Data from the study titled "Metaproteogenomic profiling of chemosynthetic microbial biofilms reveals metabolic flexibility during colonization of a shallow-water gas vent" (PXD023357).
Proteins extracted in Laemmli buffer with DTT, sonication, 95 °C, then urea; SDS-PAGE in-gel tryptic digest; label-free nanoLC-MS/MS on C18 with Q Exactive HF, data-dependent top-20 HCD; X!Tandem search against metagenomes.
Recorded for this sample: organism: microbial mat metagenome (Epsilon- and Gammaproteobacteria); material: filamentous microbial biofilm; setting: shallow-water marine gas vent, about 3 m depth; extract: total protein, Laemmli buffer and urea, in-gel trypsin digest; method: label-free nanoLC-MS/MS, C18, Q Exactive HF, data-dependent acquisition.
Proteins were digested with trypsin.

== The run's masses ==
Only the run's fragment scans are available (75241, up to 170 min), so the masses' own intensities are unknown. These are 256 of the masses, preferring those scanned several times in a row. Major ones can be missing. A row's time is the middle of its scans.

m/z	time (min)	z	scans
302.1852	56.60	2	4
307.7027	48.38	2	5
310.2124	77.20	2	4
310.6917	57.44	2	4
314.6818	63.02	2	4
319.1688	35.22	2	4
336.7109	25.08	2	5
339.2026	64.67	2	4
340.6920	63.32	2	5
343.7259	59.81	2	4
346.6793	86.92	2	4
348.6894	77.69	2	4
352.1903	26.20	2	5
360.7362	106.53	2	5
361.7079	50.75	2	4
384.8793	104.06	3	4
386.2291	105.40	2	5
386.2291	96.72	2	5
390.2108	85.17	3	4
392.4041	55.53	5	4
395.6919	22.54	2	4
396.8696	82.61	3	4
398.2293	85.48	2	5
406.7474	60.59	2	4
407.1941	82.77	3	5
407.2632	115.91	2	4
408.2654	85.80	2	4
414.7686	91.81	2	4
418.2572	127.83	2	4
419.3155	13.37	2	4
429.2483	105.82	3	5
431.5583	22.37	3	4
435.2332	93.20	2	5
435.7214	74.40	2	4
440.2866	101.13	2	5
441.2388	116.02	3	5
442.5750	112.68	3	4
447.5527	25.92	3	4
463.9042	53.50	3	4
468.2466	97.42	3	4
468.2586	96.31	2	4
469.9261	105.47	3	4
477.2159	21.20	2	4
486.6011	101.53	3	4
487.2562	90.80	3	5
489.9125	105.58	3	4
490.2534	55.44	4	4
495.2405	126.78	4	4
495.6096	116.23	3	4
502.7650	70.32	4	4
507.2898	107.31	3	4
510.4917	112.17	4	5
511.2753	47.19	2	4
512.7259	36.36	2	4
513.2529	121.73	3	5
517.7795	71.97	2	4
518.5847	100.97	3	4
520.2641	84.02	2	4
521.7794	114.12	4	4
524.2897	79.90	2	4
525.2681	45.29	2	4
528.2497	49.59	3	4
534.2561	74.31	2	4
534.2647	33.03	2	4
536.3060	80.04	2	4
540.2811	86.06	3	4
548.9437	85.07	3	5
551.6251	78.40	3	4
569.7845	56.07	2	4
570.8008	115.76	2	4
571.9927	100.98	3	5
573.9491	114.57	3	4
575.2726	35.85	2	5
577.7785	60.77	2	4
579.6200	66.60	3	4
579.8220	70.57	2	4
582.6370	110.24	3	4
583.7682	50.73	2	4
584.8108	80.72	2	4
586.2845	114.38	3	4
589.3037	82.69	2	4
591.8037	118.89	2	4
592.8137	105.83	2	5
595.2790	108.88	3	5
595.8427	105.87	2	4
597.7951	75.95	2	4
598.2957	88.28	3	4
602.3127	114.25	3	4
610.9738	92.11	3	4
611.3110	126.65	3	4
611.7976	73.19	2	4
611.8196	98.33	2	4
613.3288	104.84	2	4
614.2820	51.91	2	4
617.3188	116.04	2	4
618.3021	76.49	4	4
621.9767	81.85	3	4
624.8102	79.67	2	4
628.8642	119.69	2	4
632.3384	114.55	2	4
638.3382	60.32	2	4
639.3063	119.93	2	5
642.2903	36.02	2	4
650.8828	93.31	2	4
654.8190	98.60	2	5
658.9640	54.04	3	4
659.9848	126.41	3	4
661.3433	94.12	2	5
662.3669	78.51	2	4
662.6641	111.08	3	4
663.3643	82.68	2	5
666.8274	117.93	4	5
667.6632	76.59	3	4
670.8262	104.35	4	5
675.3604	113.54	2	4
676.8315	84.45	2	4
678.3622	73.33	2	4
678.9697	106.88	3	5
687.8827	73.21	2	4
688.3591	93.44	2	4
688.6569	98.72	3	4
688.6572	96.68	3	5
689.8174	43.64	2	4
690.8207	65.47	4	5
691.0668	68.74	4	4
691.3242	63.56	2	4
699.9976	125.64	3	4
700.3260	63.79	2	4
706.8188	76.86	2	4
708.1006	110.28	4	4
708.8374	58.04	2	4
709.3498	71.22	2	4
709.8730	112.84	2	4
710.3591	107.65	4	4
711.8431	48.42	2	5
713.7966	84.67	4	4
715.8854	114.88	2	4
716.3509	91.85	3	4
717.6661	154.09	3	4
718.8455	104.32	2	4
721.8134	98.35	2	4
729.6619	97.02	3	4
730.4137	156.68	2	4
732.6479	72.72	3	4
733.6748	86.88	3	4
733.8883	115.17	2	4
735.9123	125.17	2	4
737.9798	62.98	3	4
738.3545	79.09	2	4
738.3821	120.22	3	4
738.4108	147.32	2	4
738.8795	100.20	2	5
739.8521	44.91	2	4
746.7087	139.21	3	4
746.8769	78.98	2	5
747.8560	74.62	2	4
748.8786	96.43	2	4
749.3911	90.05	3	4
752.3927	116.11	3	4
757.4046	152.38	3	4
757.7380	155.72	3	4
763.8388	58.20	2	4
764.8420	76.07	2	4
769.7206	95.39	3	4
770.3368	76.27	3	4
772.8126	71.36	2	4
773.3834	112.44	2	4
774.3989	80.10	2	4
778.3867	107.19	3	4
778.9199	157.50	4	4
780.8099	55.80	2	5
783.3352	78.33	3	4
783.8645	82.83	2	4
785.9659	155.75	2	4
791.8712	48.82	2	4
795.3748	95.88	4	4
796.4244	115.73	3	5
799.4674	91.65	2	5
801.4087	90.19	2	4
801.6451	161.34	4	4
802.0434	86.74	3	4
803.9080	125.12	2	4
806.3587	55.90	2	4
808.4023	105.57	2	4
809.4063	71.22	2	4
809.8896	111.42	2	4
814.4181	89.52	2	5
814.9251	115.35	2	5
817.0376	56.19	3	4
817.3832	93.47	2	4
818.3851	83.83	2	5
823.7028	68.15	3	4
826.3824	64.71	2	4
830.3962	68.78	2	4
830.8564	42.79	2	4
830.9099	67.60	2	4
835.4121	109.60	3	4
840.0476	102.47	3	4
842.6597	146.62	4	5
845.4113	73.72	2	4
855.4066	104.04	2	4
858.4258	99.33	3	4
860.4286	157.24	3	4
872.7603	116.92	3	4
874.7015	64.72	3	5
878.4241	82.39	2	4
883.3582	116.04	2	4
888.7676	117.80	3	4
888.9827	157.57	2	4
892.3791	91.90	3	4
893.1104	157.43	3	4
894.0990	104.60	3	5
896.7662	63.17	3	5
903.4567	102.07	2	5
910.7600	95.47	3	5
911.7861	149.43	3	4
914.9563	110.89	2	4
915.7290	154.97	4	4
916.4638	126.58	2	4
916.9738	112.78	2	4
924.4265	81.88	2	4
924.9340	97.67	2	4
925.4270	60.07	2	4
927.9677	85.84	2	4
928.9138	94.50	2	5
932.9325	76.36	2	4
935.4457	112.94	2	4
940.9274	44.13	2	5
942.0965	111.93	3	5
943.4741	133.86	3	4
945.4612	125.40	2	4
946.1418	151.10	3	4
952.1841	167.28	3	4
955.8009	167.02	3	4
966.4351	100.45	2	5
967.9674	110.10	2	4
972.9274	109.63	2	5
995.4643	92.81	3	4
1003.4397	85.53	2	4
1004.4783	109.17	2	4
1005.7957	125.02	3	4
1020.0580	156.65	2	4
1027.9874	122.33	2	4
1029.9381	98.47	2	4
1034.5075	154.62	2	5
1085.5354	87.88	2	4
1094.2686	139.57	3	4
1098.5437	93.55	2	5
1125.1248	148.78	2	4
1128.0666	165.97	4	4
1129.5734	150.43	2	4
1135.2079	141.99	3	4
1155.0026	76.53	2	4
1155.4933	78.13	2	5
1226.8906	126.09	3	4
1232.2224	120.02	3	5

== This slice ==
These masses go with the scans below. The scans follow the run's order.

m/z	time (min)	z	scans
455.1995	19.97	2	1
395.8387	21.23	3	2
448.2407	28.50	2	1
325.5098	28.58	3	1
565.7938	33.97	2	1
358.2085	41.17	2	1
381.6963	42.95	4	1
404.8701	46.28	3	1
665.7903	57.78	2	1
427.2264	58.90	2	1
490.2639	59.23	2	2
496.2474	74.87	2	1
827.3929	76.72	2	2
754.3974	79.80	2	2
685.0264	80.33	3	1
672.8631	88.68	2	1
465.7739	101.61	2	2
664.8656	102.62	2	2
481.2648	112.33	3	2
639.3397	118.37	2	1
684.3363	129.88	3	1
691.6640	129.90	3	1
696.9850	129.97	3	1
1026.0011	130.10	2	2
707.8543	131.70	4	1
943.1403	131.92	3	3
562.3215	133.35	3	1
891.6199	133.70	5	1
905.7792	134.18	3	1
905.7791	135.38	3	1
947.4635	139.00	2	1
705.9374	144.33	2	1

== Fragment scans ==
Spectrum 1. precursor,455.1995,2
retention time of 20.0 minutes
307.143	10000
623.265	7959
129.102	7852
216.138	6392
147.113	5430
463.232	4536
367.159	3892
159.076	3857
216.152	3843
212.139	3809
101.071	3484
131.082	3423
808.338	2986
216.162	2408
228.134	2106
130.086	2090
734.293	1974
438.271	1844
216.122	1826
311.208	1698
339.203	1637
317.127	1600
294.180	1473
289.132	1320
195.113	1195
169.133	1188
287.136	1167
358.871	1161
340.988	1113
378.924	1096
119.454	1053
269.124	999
Likeliest peptide: TGQC(cam)GVC(cam)K
Match confidence: 0.95
Runners-up: none in contention
Identified fragments: y1 147.113; y2 307.143; y4 463.232; y5 623.265; y7 808.338; b2 159.076; b3 287.136; y1-H2O 129.102; y1-NH3 130.086; y2-H2O 289.132; y6-NH3 734.293; b3-H2O 269.124; a2 131.082; C(cam)GV internal 317.127; immonium Q 101.071

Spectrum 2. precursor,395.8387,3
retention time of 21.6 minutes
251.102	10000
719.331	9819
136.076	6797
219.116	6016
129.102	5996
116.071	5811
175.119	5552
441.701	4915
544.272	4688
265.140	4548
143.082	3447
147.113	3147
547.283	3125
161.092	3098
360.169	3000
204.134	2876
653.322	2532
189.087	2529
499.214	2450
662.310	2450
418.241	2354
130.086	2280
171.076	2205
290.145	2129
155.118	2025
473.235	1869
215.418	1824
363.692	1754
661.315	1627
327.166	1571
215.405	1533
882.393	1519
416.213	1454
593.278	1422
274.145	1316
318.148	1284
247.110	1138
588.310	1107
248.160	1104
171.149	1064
Likeliest peptide: SSEYGDEKDR
Match confidence: 0.99
Runners-up: none in contention
Identified fragments: y1 175.119; y2 290.145; y3 418.241; y4 547.283; y4++ 274.145; y5 662.310; y6 719.331; y6++ 360.169; y7 882.393; y7++ 441.701; y4-H2O++ 265.140; immonium Y 136.076

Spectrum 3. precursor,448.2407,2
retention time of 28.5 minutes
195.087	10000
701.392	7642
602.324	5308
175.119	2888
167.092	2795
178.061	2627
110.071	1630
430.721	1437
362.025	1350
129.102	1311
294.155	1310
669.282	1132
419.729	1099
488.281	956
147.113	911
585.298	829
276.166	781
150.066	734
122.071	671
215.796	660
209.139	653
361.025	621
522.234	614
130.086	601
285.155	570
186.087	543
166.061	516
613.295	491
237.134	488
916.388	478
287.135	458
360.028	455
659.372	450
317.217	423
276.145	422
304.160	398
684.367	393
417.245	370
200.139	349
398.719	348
Likeliest peptide: unidentified

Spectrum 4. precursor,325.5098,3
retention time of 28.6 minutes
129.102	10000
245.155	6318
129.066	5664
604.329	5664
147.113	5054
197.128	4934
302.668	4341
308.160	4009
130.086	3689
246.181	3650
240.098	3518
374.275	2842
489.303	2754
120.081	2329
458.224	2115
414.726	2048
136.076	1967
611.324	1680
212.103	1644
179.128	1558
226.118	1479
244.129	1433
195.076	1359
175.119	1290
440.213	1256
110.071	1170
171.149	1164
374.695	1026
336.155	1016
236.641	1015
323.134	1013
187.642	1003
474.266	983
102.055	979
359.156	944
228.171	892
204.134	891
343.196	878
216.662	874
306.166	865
Likeliest peptide: EQIDDKVK
Match confidence: 0.99
Runners-up: none in contention
Identified fragments: y1 147.113; y2 246.181; y3 374.275; y3++ 187.642; y4 489.303; y4++ 245.155; y5 604.329; y5++ 302.668; y1-H2O 129.102; y1-NH3 130.086; y2-H2O 228.171; y3-NH3++ 179.128; y4-NH3++ 236.641; y7-NH3++ 414.726; b2-H2O 240.098; a1 102.055; a3 343.196; DK internal 244.129; DDK internal 359.156; DDKV internal 458.224

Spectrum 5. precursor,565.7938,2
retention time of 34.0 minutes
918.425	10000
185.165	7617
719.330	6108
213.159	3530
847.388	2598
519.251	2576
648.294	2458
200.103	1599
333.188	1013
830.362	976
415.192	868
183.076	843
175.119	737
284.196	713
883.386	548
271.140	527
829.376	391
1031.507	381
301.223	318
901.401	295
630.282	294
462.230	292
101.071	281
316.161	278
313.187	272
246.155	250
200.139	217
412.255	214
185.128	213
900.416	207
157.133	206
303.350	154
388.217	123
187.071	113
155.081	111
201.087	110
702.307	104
Likeliest peptide: no confident match

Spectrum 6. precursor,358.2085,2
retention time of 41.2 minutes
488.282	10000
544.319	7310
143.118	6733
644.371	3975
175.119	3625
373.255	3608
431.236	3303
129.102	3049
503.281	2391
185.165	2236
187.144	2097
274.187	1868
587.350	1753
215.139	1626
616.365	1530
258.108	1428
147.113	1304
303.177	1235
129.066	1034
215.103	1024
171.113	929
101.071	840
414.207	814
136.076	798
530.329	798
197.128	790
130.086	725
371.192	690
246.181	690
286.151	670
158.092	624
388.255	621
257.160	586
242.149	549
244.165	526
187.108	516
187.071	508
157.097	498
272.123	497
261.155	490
Likeliest peptide: AGVDVVR
Match confidence: 0.95
Runners-up: none in contention
Identified fragments: y1 175.119; y2 274.187; y3 373.255; y4 488.282; y5 587.350; y6 644.371; b2 129.066; y1-NH3 158.092; y2-NH3 257.160; a2 101.071; GVD internal 272.123; GVDV internal 371.192

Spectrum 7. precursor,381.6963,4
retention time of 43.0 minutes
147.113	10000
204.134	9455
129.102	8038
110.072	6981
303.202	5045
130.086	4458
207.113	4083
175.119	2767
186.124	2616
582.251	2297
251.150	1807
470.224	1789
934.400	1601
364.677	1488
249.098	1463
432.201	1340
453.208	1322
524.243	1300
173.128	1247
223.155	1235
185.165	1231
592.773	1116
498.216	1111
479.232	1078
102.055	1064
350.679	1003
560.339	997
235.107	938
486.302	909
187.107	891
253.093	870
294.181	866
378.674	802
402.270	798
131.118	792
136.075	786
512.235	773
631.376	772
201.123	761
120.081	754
Likeliest peptide: M(ox)SGVDHIHAGTVVGK
Match confidence: 0.99
Runners-up: none in contention
Identified fragments: y1 147.113; y2 204.134; y3 303.202; y4 402.270; y6 560.339; y7 631.376; b7++ 378.674; y1-H2O 129.102; y1-NH3 130.086; y2-H2O 186.124; y2-NH3 187.107; TV-CO internal 173.128; TV internal 201.123; HI-CO internal 223.155; HI internal 251.150; DH internal 253.093; immonium H 110.072

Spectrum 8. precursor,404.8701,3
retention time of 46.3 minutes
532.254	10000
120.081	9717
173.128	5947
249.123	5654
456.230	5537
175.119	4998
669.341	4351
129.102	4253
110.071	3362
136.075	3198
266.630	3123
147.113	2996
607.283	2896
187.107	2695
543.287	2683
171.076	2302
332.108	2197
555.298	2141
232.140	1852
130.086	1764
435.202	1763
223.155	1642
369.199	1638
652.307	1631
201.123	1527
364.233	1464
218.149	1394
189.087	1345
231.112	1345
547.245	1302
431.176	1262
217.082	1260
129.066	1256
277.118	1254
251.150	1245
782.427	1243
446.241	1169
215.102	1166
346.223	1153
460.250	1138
Likeliest peptide: TDDVINVSGHR
Match confidence: 0.95
Runners-up: none in contention
Identified fragments: y1 175.119; y3 369.199; y4 456.230; y5 555.298; y6 669.341; y7 782.427; b2 217.082; b3 332.108; b4 431.176; a2 189.087; immonium H 110.071

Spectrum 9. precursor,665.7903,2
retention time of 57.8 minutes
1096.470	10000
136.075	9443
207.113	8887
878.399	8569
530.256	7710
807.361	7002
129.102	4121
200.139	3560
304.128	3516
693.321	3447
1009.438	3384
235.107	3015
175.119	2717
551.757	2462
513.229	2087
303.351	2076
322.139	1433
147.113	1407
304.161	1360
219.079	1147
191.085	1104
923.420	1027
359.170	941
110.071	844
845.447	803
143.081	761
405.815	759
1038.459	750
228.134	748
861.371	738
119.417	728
Likeliest peptide: AYSMANYPEER
Match confidence: 0.99
Runners-up: none in contention
Identified fragments: y1 175.119; y2 304.161; y4 530.256; y5 693.321; y6 807.361; y7 878.399; y8 1009.438; y9 1096.470; b2 235.107; b3 322.139; y4-NH3 513.229; y7-NH3 861.371; b3-H2O 304.128; a2 207.113; SM-CO internal 191.085; SM internal 219.079; immonium Y 136.075

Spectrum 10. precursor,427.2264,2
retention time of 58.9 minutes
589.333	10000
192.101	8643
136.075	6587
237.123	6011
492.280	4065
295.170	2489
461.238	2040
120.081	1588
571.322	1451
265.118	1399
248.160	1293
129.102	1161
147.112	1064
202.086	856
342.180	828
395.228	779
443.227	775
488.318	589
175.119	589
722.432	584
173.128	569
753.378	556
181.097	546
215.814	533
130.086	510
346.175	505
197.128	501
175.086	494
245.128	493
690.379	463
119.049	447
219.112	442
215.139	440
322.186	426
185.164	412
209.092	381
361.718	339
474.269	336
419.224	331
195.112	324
Likeliest peptide: YTPPFTK
Match confidence: 0.99
Runners-up: none in contention
Identified fragments: y1 147.112; y2 248.160; y3 395.228; y4 492.280; y5 589.333; y5++ 295.170; y6 690.379; b2 265.118; y1-H2O 129.102; y1-NH3 130.086; y4-H2O 474.269; y5-H2O 571.322; a2 237.123; PP internal 195.112; PF internal 245.128; PPF internal 342.180; PFT internal 346.175; TPPF internal 443.227; immonium F 120.081; immonium Y 136.075

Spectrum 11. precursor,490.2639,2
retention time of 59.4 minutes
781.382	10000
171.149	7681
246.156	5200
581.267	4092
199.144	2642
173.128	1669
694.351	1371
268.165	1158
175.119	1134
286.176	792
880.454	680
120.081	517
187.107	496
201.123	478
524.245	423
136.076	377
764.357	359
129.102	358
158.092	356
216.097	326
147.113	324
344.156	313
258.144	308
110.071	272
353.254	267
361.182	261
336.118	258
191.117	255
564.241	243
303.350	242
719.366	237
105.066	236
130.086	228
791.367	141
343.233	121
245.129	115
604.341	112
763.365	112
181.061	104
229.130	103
Likeliest peptide: VVSIGYDAR
Match confidence: 0.99
Runners-up: none in contention
Identified fragments: y1 175.119; y2 246.156; y3 361.182; y4 524.245; y5 581.267; y6 694.351; y7 781.382; y8 880.454; b2 199.144; b3 286.176; y1-NH3 158.092; y2-NH3 229.130; y3-NH3 344.156; y5-NH3 564.241; y7-H2O 763.365; y7-NH3 764.357; b3-H2O 268.165; a2 171.149; SI-CO internal 173.128; VS internal 187.107; SI internal 201.123; SIG internal 258.144; GYD internal 336.118; immonium Y 136.076

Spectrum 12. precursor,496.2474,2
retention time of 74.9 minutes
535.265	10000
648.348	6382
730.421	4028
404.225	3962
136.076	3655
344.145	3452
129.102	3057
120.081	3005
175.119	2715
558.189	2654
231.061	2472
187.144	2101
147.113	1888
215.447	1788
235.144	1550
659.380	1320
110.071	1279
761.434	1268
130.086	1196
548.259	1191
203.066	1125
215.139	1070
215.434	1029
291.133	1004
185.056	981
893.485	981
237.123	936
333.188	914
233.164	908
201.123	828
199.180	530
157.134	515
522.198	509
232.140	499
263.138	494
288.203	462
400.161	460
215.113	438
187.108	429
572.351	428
Likeliest peptide: DDLIMATGR
Match confidence: 0.99
Runners-up: none in contention
Identified fragments: y1 175.119; y2 232.140; y3 333.188; y4 404.225; y5 535.265; y6 648.348; y7 761.434; b2 231.061; b3 344.145; y2-NH3 215.113; a2 203.066

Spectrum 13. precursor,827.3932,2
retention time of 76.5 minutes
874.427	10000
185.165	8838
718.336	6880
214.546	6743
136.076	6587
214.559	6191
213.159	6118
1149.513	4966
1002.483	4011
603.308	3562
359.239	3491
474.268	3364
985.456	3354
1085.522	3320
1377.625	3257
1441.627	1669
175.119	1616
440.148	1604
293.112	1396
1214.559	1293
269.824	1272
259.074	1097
Likeliest peptide: no confident match

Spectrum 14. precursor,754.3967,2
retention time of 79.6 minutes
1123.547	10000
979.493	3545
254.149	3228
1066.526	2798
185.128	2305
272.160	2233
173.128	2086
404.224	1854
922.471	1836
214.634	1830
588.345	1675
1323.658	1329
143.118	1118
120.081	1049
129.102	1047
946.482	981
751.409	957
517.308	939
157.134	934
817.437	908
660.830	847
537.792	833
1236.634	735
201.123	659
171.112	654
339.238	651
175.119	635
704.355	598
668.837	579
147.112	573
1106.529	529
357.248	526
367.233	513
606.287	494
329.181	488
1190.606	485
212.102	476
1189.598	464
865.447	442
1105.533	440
Likeliest peptide: IASIGSGGNYAISAAR
Match confidence: 0.99
Runners-up: none in contention
Identified fragments: y1 175.119; y4 404.224; y5 517.308; y6 588.345; y7 751.409; y8 865.447; y9 922.471; y10 979.493; y11 1066.526; y12 1123.547; y13 1236.634; y14 1323.658; b2 185.128; b3 272.160; y12-H2O 1105.533; y12-NH3 1106.529; b3-H2O 254.149; b4-H2O 367.233; a2 157.134; IG-CO internal 143.118; IG internal 171.112; SI-CO internal 173.128; SI internal 201.123; ASIG internal 329.181

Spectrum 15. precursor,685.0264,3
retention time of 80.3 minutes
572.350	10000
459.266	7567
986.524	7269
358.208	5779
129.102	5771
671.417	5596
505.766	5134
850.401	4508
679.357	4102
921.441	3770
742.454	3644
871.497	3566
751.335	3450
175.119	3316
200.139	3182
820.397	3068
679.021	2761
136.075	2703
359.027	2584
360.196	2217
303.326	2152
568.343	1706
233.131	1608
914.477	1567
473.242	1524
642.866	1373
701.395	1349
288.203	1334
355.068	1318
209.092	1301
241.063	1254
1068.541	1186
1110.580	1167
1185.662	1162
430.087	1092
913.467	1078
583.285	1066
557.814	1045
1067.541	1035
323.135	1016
Likeliest peptide: QPNNDTVVAKDEAVIVANR
Match confidence: 0.99
Runners-up: none in contention
Identified fragments: y1 175.119; y3 360.196; y4 459.266; y5 572.350; y6 671.417; y7 742.454; y8 871.497; y9 986.524; y10++ 557.814; y11 1185.662; y12++ 642.866; y17++ 914.477; b10 1067.541; b2-NH3 209.092; b3-NH3 323.135; b7-H2O 751.335; b8-H2O 850.401; b9-H2O 921.441; parent-H2O+++ 679.021; parent-NH3+++ 679.357; AK internal 200.139; b10 iso1 1068.541

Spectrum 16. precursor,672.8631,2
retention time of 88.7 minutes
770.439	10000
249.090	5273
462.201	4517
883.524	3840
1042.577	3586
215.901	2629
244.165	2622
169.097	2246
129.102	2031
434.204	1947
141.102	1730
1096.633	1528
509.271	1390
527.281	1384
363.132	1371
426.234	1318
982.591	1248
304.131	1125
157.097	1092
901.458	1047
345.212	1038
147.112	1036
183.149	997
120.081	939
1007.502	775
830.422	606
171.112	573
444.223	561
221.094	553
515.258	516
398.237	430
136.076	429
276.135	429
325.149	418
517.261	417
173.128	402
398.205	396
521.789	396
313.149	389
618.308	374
Likeliest peptide: M(ox)TNVIPTNLTPK
Match confidence: 0.99
Runners-up: none in contention
Identified fragments: y1 147.112; y2 244.165; y3 345.212; y7 770.439; y8 883.524; y9 982.591; y10 1096.633; b2 249.090; b3 363.132; b4 462.201; y1-H2O 129.102; b4-CH4SO 398.205; a2 221.094; a4 434.204; PTN internal 313.149; IPTN internal 426.234; PTNLT internal 527.281

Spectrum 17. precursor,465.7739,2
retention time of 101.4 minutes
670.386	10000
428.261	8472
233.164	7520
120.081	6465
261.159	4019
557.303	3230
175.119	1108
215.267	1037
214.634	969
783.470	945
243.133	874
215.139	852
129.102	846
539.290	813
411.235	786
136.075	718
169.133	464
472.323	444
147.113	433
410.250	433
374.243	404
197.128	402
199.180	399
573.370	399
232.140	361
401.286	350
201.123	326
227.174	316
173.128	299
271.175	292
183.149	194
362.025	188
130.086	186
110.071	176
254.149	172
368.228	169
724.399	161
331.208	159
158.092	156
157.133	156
Likeliest peptide: FLLEPVGR
Match confidence: 0.99
Runners-up: none in contention
Identified fragments: y1 175.119; y2 232.140; y3 331.208; y4 428.261; y4++ 214.634; y5 557.303; y6 670.386; y7 783.470; b2 261.159; b3 374.243; y1-NH3 158.092; y4-H2O 410.250; y4-NH3 411.235; y5-H2O 539.290; a2 233.164; PV-CO internal 169.133; PV internal 197.128; LL-CO internal 199.180; LE-CO internal 215.139; LL internal 227.174; LE internal 243.133; PVG internal 254.149; immonium F 120.081

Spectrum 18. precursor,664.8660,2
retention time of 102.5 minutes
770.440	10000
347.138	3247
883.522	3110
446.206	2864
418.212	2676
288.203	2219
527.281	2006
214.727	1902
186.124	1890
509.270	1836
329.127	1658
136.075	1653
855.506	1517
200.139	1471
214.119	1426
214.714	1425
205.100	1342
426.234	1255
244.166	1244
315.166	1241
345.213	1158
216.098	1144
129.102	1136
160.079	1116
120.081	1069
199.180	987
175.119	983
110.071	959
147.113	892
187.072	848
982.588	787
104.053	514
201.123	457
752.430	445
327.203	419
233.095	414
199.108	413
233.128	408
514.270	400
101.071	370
Compared with scan 16, this peptide measures about 15.99 Da lighter. The peaks in common include scan 16's y1, y2, y3, y7, y8 and y9. Moved by the same mass: scan 16's b2 to 233.095, b3 to 347.138, b4 to 446.206.
Likeliest peptide: MTNVIPTNLTPK
Match confidence: 0.99
Runners-up: none in contention
Identified fragments: y1 147.113; y2 244.166; y3 345.213; y7 770.440; y8 883.522; y9 982.588; b2 233.095; b3 347.138; b4 446.206; y1-H2O 129.102; y3-H2O 327.203; y7-H2O 752.430; b3-H2O 329.127; a2 205.100; a4 418.212; NV-CO internal 186.124; PT internal 199.108; NV internal 214.119; TN internal 216.098; TNV internal 315.166; IPTN internal 426.234; PTNLT internal 527.281; immonium M 104.053

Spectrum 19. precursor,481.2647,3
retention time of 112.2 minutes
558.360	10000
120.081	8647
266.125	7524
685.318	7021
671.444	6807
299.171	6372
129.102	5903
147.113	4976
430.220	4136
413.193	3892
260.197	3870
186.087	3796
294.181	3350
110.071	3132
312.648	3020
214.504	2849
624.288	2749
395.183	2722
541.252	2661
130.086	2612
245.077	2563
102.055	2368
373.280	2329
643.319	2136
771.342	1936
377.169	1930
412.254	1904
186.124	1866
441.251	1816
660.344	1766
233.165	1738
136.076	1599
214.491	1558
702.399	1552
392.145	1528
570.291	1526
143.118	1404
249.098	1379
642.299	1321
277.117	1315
Likeliest peptide: HQFQTEIGQLLK
Match confidence: 0.99
Runners-up: none in contention
Identified fragments: y1 147.113; y2 260.197; y3 373.280; y5 558.360; y6 671.444; b2 266.125; b3 413.193; b4 541.252; b5 642.299; b6 771.342; y1-H2O 129.102; y1-NH3 130.086; b2-NH3 249.098; b3-H2O 395.183; b5-H2O 624.288; b5-H2O++ 312.648; b6-H2O++ 377.169; GQ internal 186.087; IGQ internal 299.171; IGQL internal 412.254; immonium E 102.055; immonium H 110.071; immonium F 120.081

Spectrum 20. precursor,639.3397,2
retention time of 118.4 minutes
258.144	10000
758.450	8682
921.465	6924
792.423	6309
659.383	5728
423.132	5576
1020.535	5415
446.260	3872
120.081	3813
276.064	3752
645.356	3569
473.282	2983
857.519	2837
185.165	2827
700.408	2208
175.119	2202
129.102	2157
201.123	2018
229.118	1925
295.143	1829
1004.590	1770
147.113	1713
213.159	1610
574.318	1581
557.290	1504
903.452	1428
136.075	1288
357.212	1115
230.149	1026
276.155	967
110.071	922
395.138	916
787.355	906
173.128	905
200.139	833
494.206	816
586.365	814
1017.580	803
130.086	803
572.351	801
Likeliest peptide: SGIVEFAQGLEK
Match confidence: 0.99
Runners-up: none in contention
Identified fragments: y1 147.113; y2 276.155; y4 446.260; y5 574.318; y6 645.356; y7 792.423; y8 921.465; y9 1020.535; b3 258.144; b4 357.212; y1-H2O 129.102; y1-NH3 130.086; y5-NH3 557.290; y8-H2O 903.452; a3 230.149; IV-CO internal 185.165; VE-CO internal 201.123; IV internal 213.159; VE internal 229.118; immonium F 120.081

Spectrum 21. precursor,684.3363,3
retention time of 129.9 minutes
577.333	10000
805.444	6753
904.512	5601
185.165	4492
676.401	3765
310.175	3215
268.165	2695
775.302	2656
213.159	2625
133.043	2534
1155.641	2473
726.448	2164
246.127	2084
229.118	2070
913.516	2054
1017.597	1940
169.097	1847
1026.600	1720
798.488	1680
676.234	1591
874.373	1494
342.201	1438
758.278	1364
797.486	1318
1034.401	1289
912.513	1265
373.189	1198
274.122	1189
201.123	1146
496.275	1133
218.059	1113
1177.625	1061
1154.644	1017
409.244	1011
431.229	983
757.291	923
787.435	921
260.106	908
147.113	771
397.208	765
Likeliest peptide: GC(cam)NQSEVVC(cam)LVEVPAVYK
Match confidence: 0.99
Runners-up: none in contention
Identified fragments: y1 147.113; y2 310.175; y3 409.244; y5 577.333; y6 676.401; y7 805.444; y8 904.512; y9 1017.597; y10 1177.625; b2 218.059; b6 676.234; b7 775.302; b8 874.373; b9 1034.401; y7-H2O 787.435; b7-H2O 757.291; b7-NH3 758.278; PA internal 169.097; EV-CO internal 201.123; EV internal 229.118; C(cam)L-CO internal 246.127; VC(cam) internal 260.106; VPA internal 268.165; C(cam)L internal 274.122; VC(cam)L internal 373.189; EVPA internal 397.208; PAVY internal 431.229; immonium C(cam) 133.043
Another precursor seems to contribute: LVELDAPEIIVR (2+), giving b2 213.159; b3 342.201; y6 726.448; y7 797.486; y8 912.513; y10 1154.644

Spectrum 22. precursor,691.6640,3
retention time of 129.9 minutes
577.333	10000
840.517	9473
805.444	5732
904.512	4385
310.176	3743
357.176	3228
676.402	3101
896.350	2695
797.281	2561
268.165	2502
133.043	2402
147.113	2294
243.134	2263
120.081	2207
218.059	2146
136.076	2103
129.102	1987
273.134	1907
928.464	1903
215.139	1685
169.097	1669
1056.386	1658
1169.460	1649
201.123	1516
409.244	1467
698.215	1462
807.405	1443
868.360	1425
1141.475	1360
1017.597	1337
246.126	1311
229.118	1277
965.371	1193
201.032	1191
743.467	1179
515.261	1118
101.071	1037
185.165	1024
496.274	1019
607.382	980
Compared with scan 21, the neutral mass is about 21.98 Da heavier. Shared peaks include scan 21's y1, y2, y3, y5, y6, y7, y8 and y9. Shifted by that mass: that scan's b6 to 698.215, b7 to 797.281, b8 to 896.350, b9 to 1056.386.
Likeliest peptide: GC(cam)NQSEVVC(cam)LVEVPAVYK plus a sodium ion in place of a proton (+21.982 Da), site not determined
Match confidence: 0.90
Runners-up: none in contention
Identified fragments: y1 147.113; y2 310.176; y3 409.244; y5 577.333; y6 676.402; y7 805.444; y8 904.512; y9 1017.597; y14++ 807.405; y16++ 928.464; b2 218.059; b6 698.215; b7 797.281; b8 896.350; b9 1056.386; b10 1169.460; y1-H2O 129.102; a8 868.360; a10 1141.475; PA internal 169.097; VE-CO internal 201.123; VE internal 229.118; VPA internal 268.165; immonium Q 101.071; immonium C(cam) 133.043; immonium Y 136.076

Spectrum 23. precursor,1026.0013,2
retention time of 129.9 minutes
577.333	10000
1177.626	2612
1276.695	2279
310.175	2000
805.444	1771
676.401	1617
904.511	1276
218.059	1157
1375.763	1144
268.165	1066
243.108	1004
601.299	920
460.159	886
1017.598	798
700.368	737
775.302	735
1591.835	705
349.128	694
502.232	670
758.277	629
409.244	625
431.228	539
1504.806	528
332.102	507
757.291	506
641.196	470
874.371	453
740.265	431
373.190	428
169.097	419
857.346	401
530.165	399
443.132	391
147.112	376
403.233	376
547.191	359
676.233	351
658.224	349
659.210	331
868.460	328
Same neutral mass as scan 21, at another charge and at about the same time. The peaks in common include scan 21's y2, y3, y5, y6, y7, y8, y9 and y10.
Likeliest peptide: GC(cam)NQSEVVC(cam)LVEVPAVYK
Match confidence: 0.99
Runners-up: none in contention
Identified fragments: y1 147.112; y2 310.175; y3 409.244; y5 577.333; y6 676.401; y7 805.444; y8 904.511; y9 1017.598; y10 1177.626; y11 1276.695; y12 1375.763; y13 1504.806; y14 1591.835; b2 218.059; b3 332.102; b4 460.159; b5 547.191; b6 676.233; b7 775.302; b8 874.371; b4-NH3 443.132; b5-NH3 530.165; b6-H2O 658.224; b6-NH3 659.210; b7-H2O 757.291; b7-NH3 758.277; b8-NH3 857.346; PA internal 169.097; NQ internal 243.108; VPA internal 268.165; VC(cam)L internal 373.190; PAVY internal 431.228; C(cam)LVE internal 502.232

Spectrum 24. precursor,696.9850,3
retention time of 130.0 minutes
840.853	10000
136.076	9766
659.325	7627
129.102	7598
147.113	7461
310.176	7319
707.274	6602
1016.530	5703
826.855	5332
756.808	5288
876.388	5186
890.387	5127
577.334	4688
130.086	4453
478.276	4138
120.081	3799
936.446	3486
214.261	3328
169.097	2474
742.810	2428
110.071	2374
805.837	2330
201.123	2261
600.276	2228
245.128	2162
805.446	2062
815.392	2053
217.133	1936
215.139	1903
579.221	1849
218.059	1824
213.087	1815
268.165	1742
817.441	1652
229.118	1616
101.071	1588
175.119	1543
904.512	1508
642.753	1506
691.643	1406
Likeliest peptide: GC(cam)NQSEVVC(cam)LVEVPAVYK plus a calcium ion in place of two protons (+37.947 Da), site not determined
Match confidence: 0.40
Runners-up: none in contention
Identified fragments: y1 147.113; y2 310.176; y5 577.334; y7 805.446; y8 904.512; y14++ 815.392; y16++ 936.446; b2 218.059; y1-H2O 129.102; y1-NH3 130.086; VPA internal 268.165; immonium Q 101.071; immonium Y 136.076

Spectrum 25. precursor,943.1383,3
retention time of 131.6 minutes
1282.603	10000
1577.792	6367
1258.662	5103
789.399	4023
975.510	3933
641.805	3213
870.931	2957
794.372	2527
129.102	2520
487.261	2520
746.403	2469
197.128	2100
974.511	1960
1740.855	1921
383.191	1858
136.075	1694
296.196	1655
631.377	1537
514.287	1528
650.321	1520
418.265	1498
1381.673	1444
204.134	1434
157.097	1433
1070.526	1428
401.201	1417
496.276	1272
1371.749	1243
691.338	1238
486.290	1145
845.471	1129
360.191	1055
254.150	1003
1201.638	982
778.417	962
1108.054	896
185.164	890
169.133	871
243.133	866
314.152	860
Likeliest peptide: GVLN(deam)GTAAAMTVYPVVPDYEKYPGTGR
Match confidence: 0.60
Runners-up: none in contention
Identified fragments: y5 487.261; y6 650.321; y7 778.417; y9 1070.526; y11 1282.603; y11++ 641.805; y12 1381.673; y12++ 691.338; y14 1577.792; y14++ 789.399; y15 1740.855; y15++ 870.931; b2 157.097; a2 129.102; PV-CO internal 169.133; PV internal 197.128; PVV internal 296.196; VYP internal 360.191; immonium Y 136.075

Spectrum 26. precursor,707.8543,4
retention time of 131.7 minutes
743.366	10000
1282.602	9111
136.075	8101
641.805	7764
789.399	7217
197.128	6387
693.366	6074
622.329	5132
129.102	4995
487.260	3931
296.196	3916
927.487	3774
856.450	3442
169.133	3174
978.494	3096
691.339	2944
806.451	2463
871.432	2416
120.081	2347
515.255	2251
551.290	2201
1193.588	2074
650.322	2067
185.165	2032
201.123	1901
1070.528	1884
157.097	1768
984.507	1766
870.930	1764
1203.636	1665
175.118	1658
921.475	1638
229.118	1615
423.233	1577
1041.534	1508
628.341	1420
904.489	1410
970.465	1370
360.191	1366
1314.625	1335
Likeliest peptide: GVLN(deam)GTAAAMTVYPVVPDYEKYPGTGR picked at isotope +1
Match confidence: 0.90
Runners-up: none in contention
Identified fragments: y1 175.118; y5 487.260; y6 650.322; y9 1070.528; y11 1282.602; y11++ 641.805; y12++ 691.339; y14++ 789.399; y15++ 870.930; y22++ 1193.588; b2 157.097; b11-H2O 970.465; a2 129.102; PV-CO internal 169.133; PV internal 197.128; TV internal 201.123; LN(deam) internal 229.118; PVV internal 296.196; VYP internal 360.191; immonium Y 136.075; y15++ iso1 871.432

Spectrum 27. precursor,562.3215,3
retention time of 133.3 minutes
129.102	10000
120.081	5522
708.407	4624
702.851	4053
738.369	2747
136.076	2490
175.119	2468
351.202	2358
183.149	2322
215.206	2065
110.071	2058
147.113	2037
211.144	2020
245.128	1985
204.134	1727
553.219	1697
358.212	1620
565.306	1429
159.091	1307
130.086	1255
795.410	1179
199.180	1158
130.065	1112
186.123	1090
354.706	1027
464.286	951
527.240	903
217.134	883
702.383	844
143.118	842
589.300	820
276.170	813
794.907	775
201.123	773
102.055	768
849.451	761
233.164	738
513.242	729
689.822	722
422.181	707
Likeliest peptide: KM(ox)ALELFKPFIFGK
Match confidence: 0.99
Runners-up: none in contention
Identified fragments: y1 147.113; y2 204.134; y3 351.202; y4 464.286; y6 708.407; y6++ 354.706; b5 589.300; b6 702.383; b7 849.451; y1-H2O 129.102; y1-NH3 130.086; y2-H2O 186.123; PFI internal 358.212; immonium E 102.055; immonium F 120.081

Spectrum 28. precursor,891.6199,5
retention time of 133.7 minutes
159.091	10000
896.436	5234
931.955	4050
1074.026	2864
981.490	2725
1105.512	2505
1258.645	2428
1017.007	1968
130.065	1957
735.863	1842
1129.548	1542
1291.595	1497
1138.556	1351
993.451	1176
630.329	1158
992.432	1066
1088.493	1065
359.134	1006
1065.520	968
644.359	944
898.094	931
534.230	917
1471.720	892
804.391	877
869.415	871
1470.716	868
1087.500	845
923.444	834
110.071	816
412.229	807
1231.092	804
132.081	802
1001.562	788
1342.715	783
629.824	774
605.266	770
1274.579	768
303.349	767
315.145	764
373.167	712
Likeliest peptide: EYNKDLDNIWWDGLSGSWQNAVAPSHPDPIAGNHAWHQK
Match confidence: 0.90
Runners-up: none in contention
Identified fragments: y3 412.229; y11 1258.645; y11++ 629.824; y13 1470.716; y13++ 735.863; y14++ 804.391; y16++ 896.436; y17++ 931.955; y18++ 981.490; y19++ 1017.007; y20++ 1074.026; y22++ 1231.092; y25+++ 898.094; b8 992.432; b9 1105.512; b10 1291.595; y17-NH3++ 923.444; y20-NH3++ 1065.520; y21-NH3++ 1129.548; b9-H2O 1087.500; b9-NH3 1088.493; WQ internal 315.145; WDG internal 359.134; WW internal 373.167; PSHPD internal 534.230; immonium H 110.071; immonium W 159.091; y11++ iso1 630.329; y13 iso1 1471.720

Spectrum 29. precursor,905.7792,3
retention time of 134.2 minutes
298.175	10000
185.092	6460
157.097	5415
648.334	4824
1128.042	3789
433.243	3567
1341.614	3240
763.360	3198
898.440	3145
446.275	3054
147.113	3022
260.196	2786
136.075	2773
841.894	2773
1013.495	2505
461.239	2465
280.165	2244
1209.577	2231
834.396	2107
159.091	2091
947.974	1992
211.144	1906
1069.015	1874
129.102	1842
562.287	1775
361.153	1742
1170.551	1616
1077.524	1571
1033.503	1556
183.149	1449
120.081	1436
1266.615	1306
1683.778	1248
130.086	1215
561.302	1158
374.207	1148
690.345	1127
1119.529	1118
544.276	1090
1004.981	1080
Likeliest peptide: SPLYTQMVLNN(deam)VGQYAATPGSDFLK
Match confidence: 0.40
Runners-up: SPLYTQMVLN(deam)NVGQYAATPGSDFLK (confidence 0.20); SPLYTQMVLNNVGQ(deam)YAATPGSDFLK (confidence 0.10)
The site of the modification is ambiguous.
Identified fragments (best match): y1 147.113; y2 260.196; y16++ 841.894; y17++ 898.440; y18++ 947.974; y19++ 1013.495; y20++ 1077.524; y21++ 1128.042; y22++ 1209.577; b2 185.092; b3 298.175; b4 461.239; b5 562.287; b6 690.345; y1-H2O 129.102; y1-NH3 130.086; y6-H2O 648.334; y19-NH3++ 1004.981; y20-NH3++ 1069.015; y21-NH3++ 1119.529; b3-H2O 280.165; b5-H2O 544.276; a2 157.097; a4 433.243; PL-CO internal 183.149; PL internal 211.144; TQM internal 361.153; PLY internal 374.207; immonium F 120.081; immonium Y 136.075

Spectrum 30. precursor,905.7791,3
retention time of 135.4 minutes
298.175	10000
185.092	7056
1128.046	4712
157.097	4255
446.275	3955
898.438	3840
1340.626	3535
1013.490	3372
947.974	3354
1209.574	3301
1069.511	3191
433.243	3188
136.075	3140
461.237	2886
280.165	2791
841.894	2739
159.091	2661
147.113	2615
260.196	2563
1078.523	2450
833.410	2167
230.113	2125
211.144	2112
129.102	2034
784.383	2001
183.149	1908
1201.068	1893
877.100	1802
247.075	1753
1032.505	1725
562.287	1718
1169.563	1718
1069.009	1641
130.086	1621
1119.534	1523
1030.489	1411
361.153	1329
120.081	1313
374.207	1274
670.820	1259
Likeliest peptide: SPLYTQMVLNN(deam)VGQYAATPGSDFLK
Match confidence: 0.45
Runners-up: SPLYTQMVLN(deam)NVGQYAATPGSDFLK (confidence 0.30); SPLYTQMVLNNVGQ(deam)YAATPGSDFLK (confidence 0.10)
The site of the modification is ambiguous.
Identified fragments (best match): y1 147.113; y2 260.196; y11 1169.563; y16++ 841.894; y17++ 898.438; y18++ 947.974; y19++ 1013.490; y21++ 1128.046; y22++ 1209.574; b2 185.092; b3 298.175; b4 461.237; b5 562.287; y1-H2O 129.102; y1-NH3 130.086; y20-NH3++ 1069.009; y21-NH3++ 1119.534; y22-NH3++ 1201.068; b3-H2O 280.165; a2 157.097; a4 433.243; PL-CO internal 183.149; PL internal 211.144; TQ internal 230.113; TQM internal 361.153; PLY internal 374.207; immonium F 120.081; immonium Y 136.075; y20-NH3++ iso1 1069.511

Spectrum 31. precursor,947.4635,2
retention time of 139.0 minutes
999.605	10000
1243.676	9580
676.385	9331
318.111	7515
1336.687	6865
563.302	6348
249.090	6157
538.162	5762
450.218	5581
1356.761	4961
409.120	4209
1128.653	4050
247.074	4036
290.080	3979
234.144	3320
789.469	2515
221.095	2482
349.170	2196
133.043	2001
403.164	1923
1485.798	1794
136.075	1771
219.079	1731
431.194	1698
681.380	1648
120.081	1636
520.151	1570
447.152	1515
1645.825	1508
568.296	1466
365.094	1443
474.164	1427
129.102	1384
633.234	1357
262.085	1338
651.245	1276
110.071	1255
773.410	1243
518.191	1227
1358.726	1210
Likeliest peptide: no confident match

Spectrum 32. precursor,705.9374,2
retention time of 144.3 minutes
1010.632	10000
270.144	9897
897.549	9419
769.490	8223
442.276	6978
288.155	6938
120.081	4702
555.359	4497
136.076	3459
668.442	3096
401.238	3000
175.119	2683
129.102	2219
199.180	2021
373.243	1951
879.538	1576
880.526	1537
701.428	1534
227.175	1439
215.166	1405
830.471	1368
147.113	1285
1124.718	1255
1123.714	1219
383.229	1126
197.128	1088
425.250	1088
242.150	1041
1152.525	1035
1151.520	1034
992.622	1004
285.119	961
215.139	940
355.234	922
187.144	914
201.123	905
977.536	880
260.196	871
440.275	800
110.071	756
Likeliest peptide: SSLILQTLLPVAR
Match confidence: 0.99
Runners-up: none in contention
Identified fragments: y1 175.119; y4 442.276; y5 555.359; y6 668.442; y7 769.490; y8 897.549; y9 1010.632; y10 1123.714; b3 288.155; b4 401.238; y4-NH3 425.250; y8-H2O 879.538; y8-NH3 880.526; y8-H2O++ 440.275; y9-H2O 992.622; b3-H2O 270.144; b4-H2O 383.229; a4 373.243; TL-CO internal 187.144; PV internal 197.128; LI-CO internal 199.180; SL internal 201.123; TL internal 215.139; LI internal 227.175; LQ internal 242.150; ILQ internal 355.234; y10 iso1 1124.718

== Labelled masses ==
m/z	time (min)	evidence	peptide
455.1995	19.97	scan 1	TGQC(cam)GVC(cam)K
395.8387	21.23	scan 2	SSEYGDEKDR
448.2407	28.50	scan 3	unknown
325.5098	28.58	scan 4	EQIDDKVK
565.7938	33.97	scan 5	unknown
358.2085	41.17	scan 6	AGVDVVR
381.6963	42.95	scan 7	M(ox)SGVDHIHAGTVVGK
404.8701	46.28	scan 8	TDDVINVSGHR
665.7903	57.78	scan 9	AYSMANYPEER
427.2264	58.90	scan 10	YTPPFTK
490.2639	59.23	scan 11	VVSIGYDAR
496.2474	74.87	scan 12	DDLIMATGR
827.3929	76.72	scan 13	unknown
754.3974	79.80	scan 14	IASIGSGGNYAISAAR
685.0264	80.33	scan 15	QPNNDTVVAKDEAVIVANR
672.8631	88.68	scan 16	M(ox)TNVIPTNLTPK
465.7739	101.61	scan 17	FLLEPVGR
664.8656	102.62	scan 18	MTNVIPTNLTPK
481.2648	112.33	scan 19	HQFQTEIGQLLK
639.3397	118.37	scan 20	SGIVEFAQGLEK
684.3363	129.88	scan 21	GC(cam)NQSEVVC(cam)LVEVPAVYK
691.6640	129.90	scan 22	GC(cam)NQSEVVC(cam)LVEVPAVYK with a sodium ion in place of a proton (+21.982 Da); the site is not settled
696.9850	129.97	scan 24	GC(cam)NQSEVVC(cam)LVEVPAVYK, carrying a calcium ion in place of two protons (+37.947 Da) at an undetermined site (only a guess)
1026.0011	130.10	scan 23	GC(cam)NQSEVVC(cam)LVEVPAVYK
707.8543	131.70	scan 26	GVLN(deam)GTAAAMTVYPVVPDYEKYPGTGR picked at isotope +1
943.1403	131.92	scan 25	GVLN(deam)GTAAAMTVYPVVPDYEKYPGTGR (uncertain)
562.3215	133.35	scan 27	KM(ox)ALELFKPFIFGK
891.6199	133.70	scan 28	EYNKDLDNIWWDGLSGSWQNAVAPSHPDPIAGNHAWHQK
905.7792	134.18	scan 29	SPLYTQMVLNN(deam)VGQYAATPGSDFLK (only a guess)
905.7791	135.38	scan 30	SPLYTQMVLNN(deam)VGQYAATPGSDFLK (site uncertain)
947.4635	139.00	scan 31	unknown
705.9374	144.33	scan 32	SSLILQTLLPVAR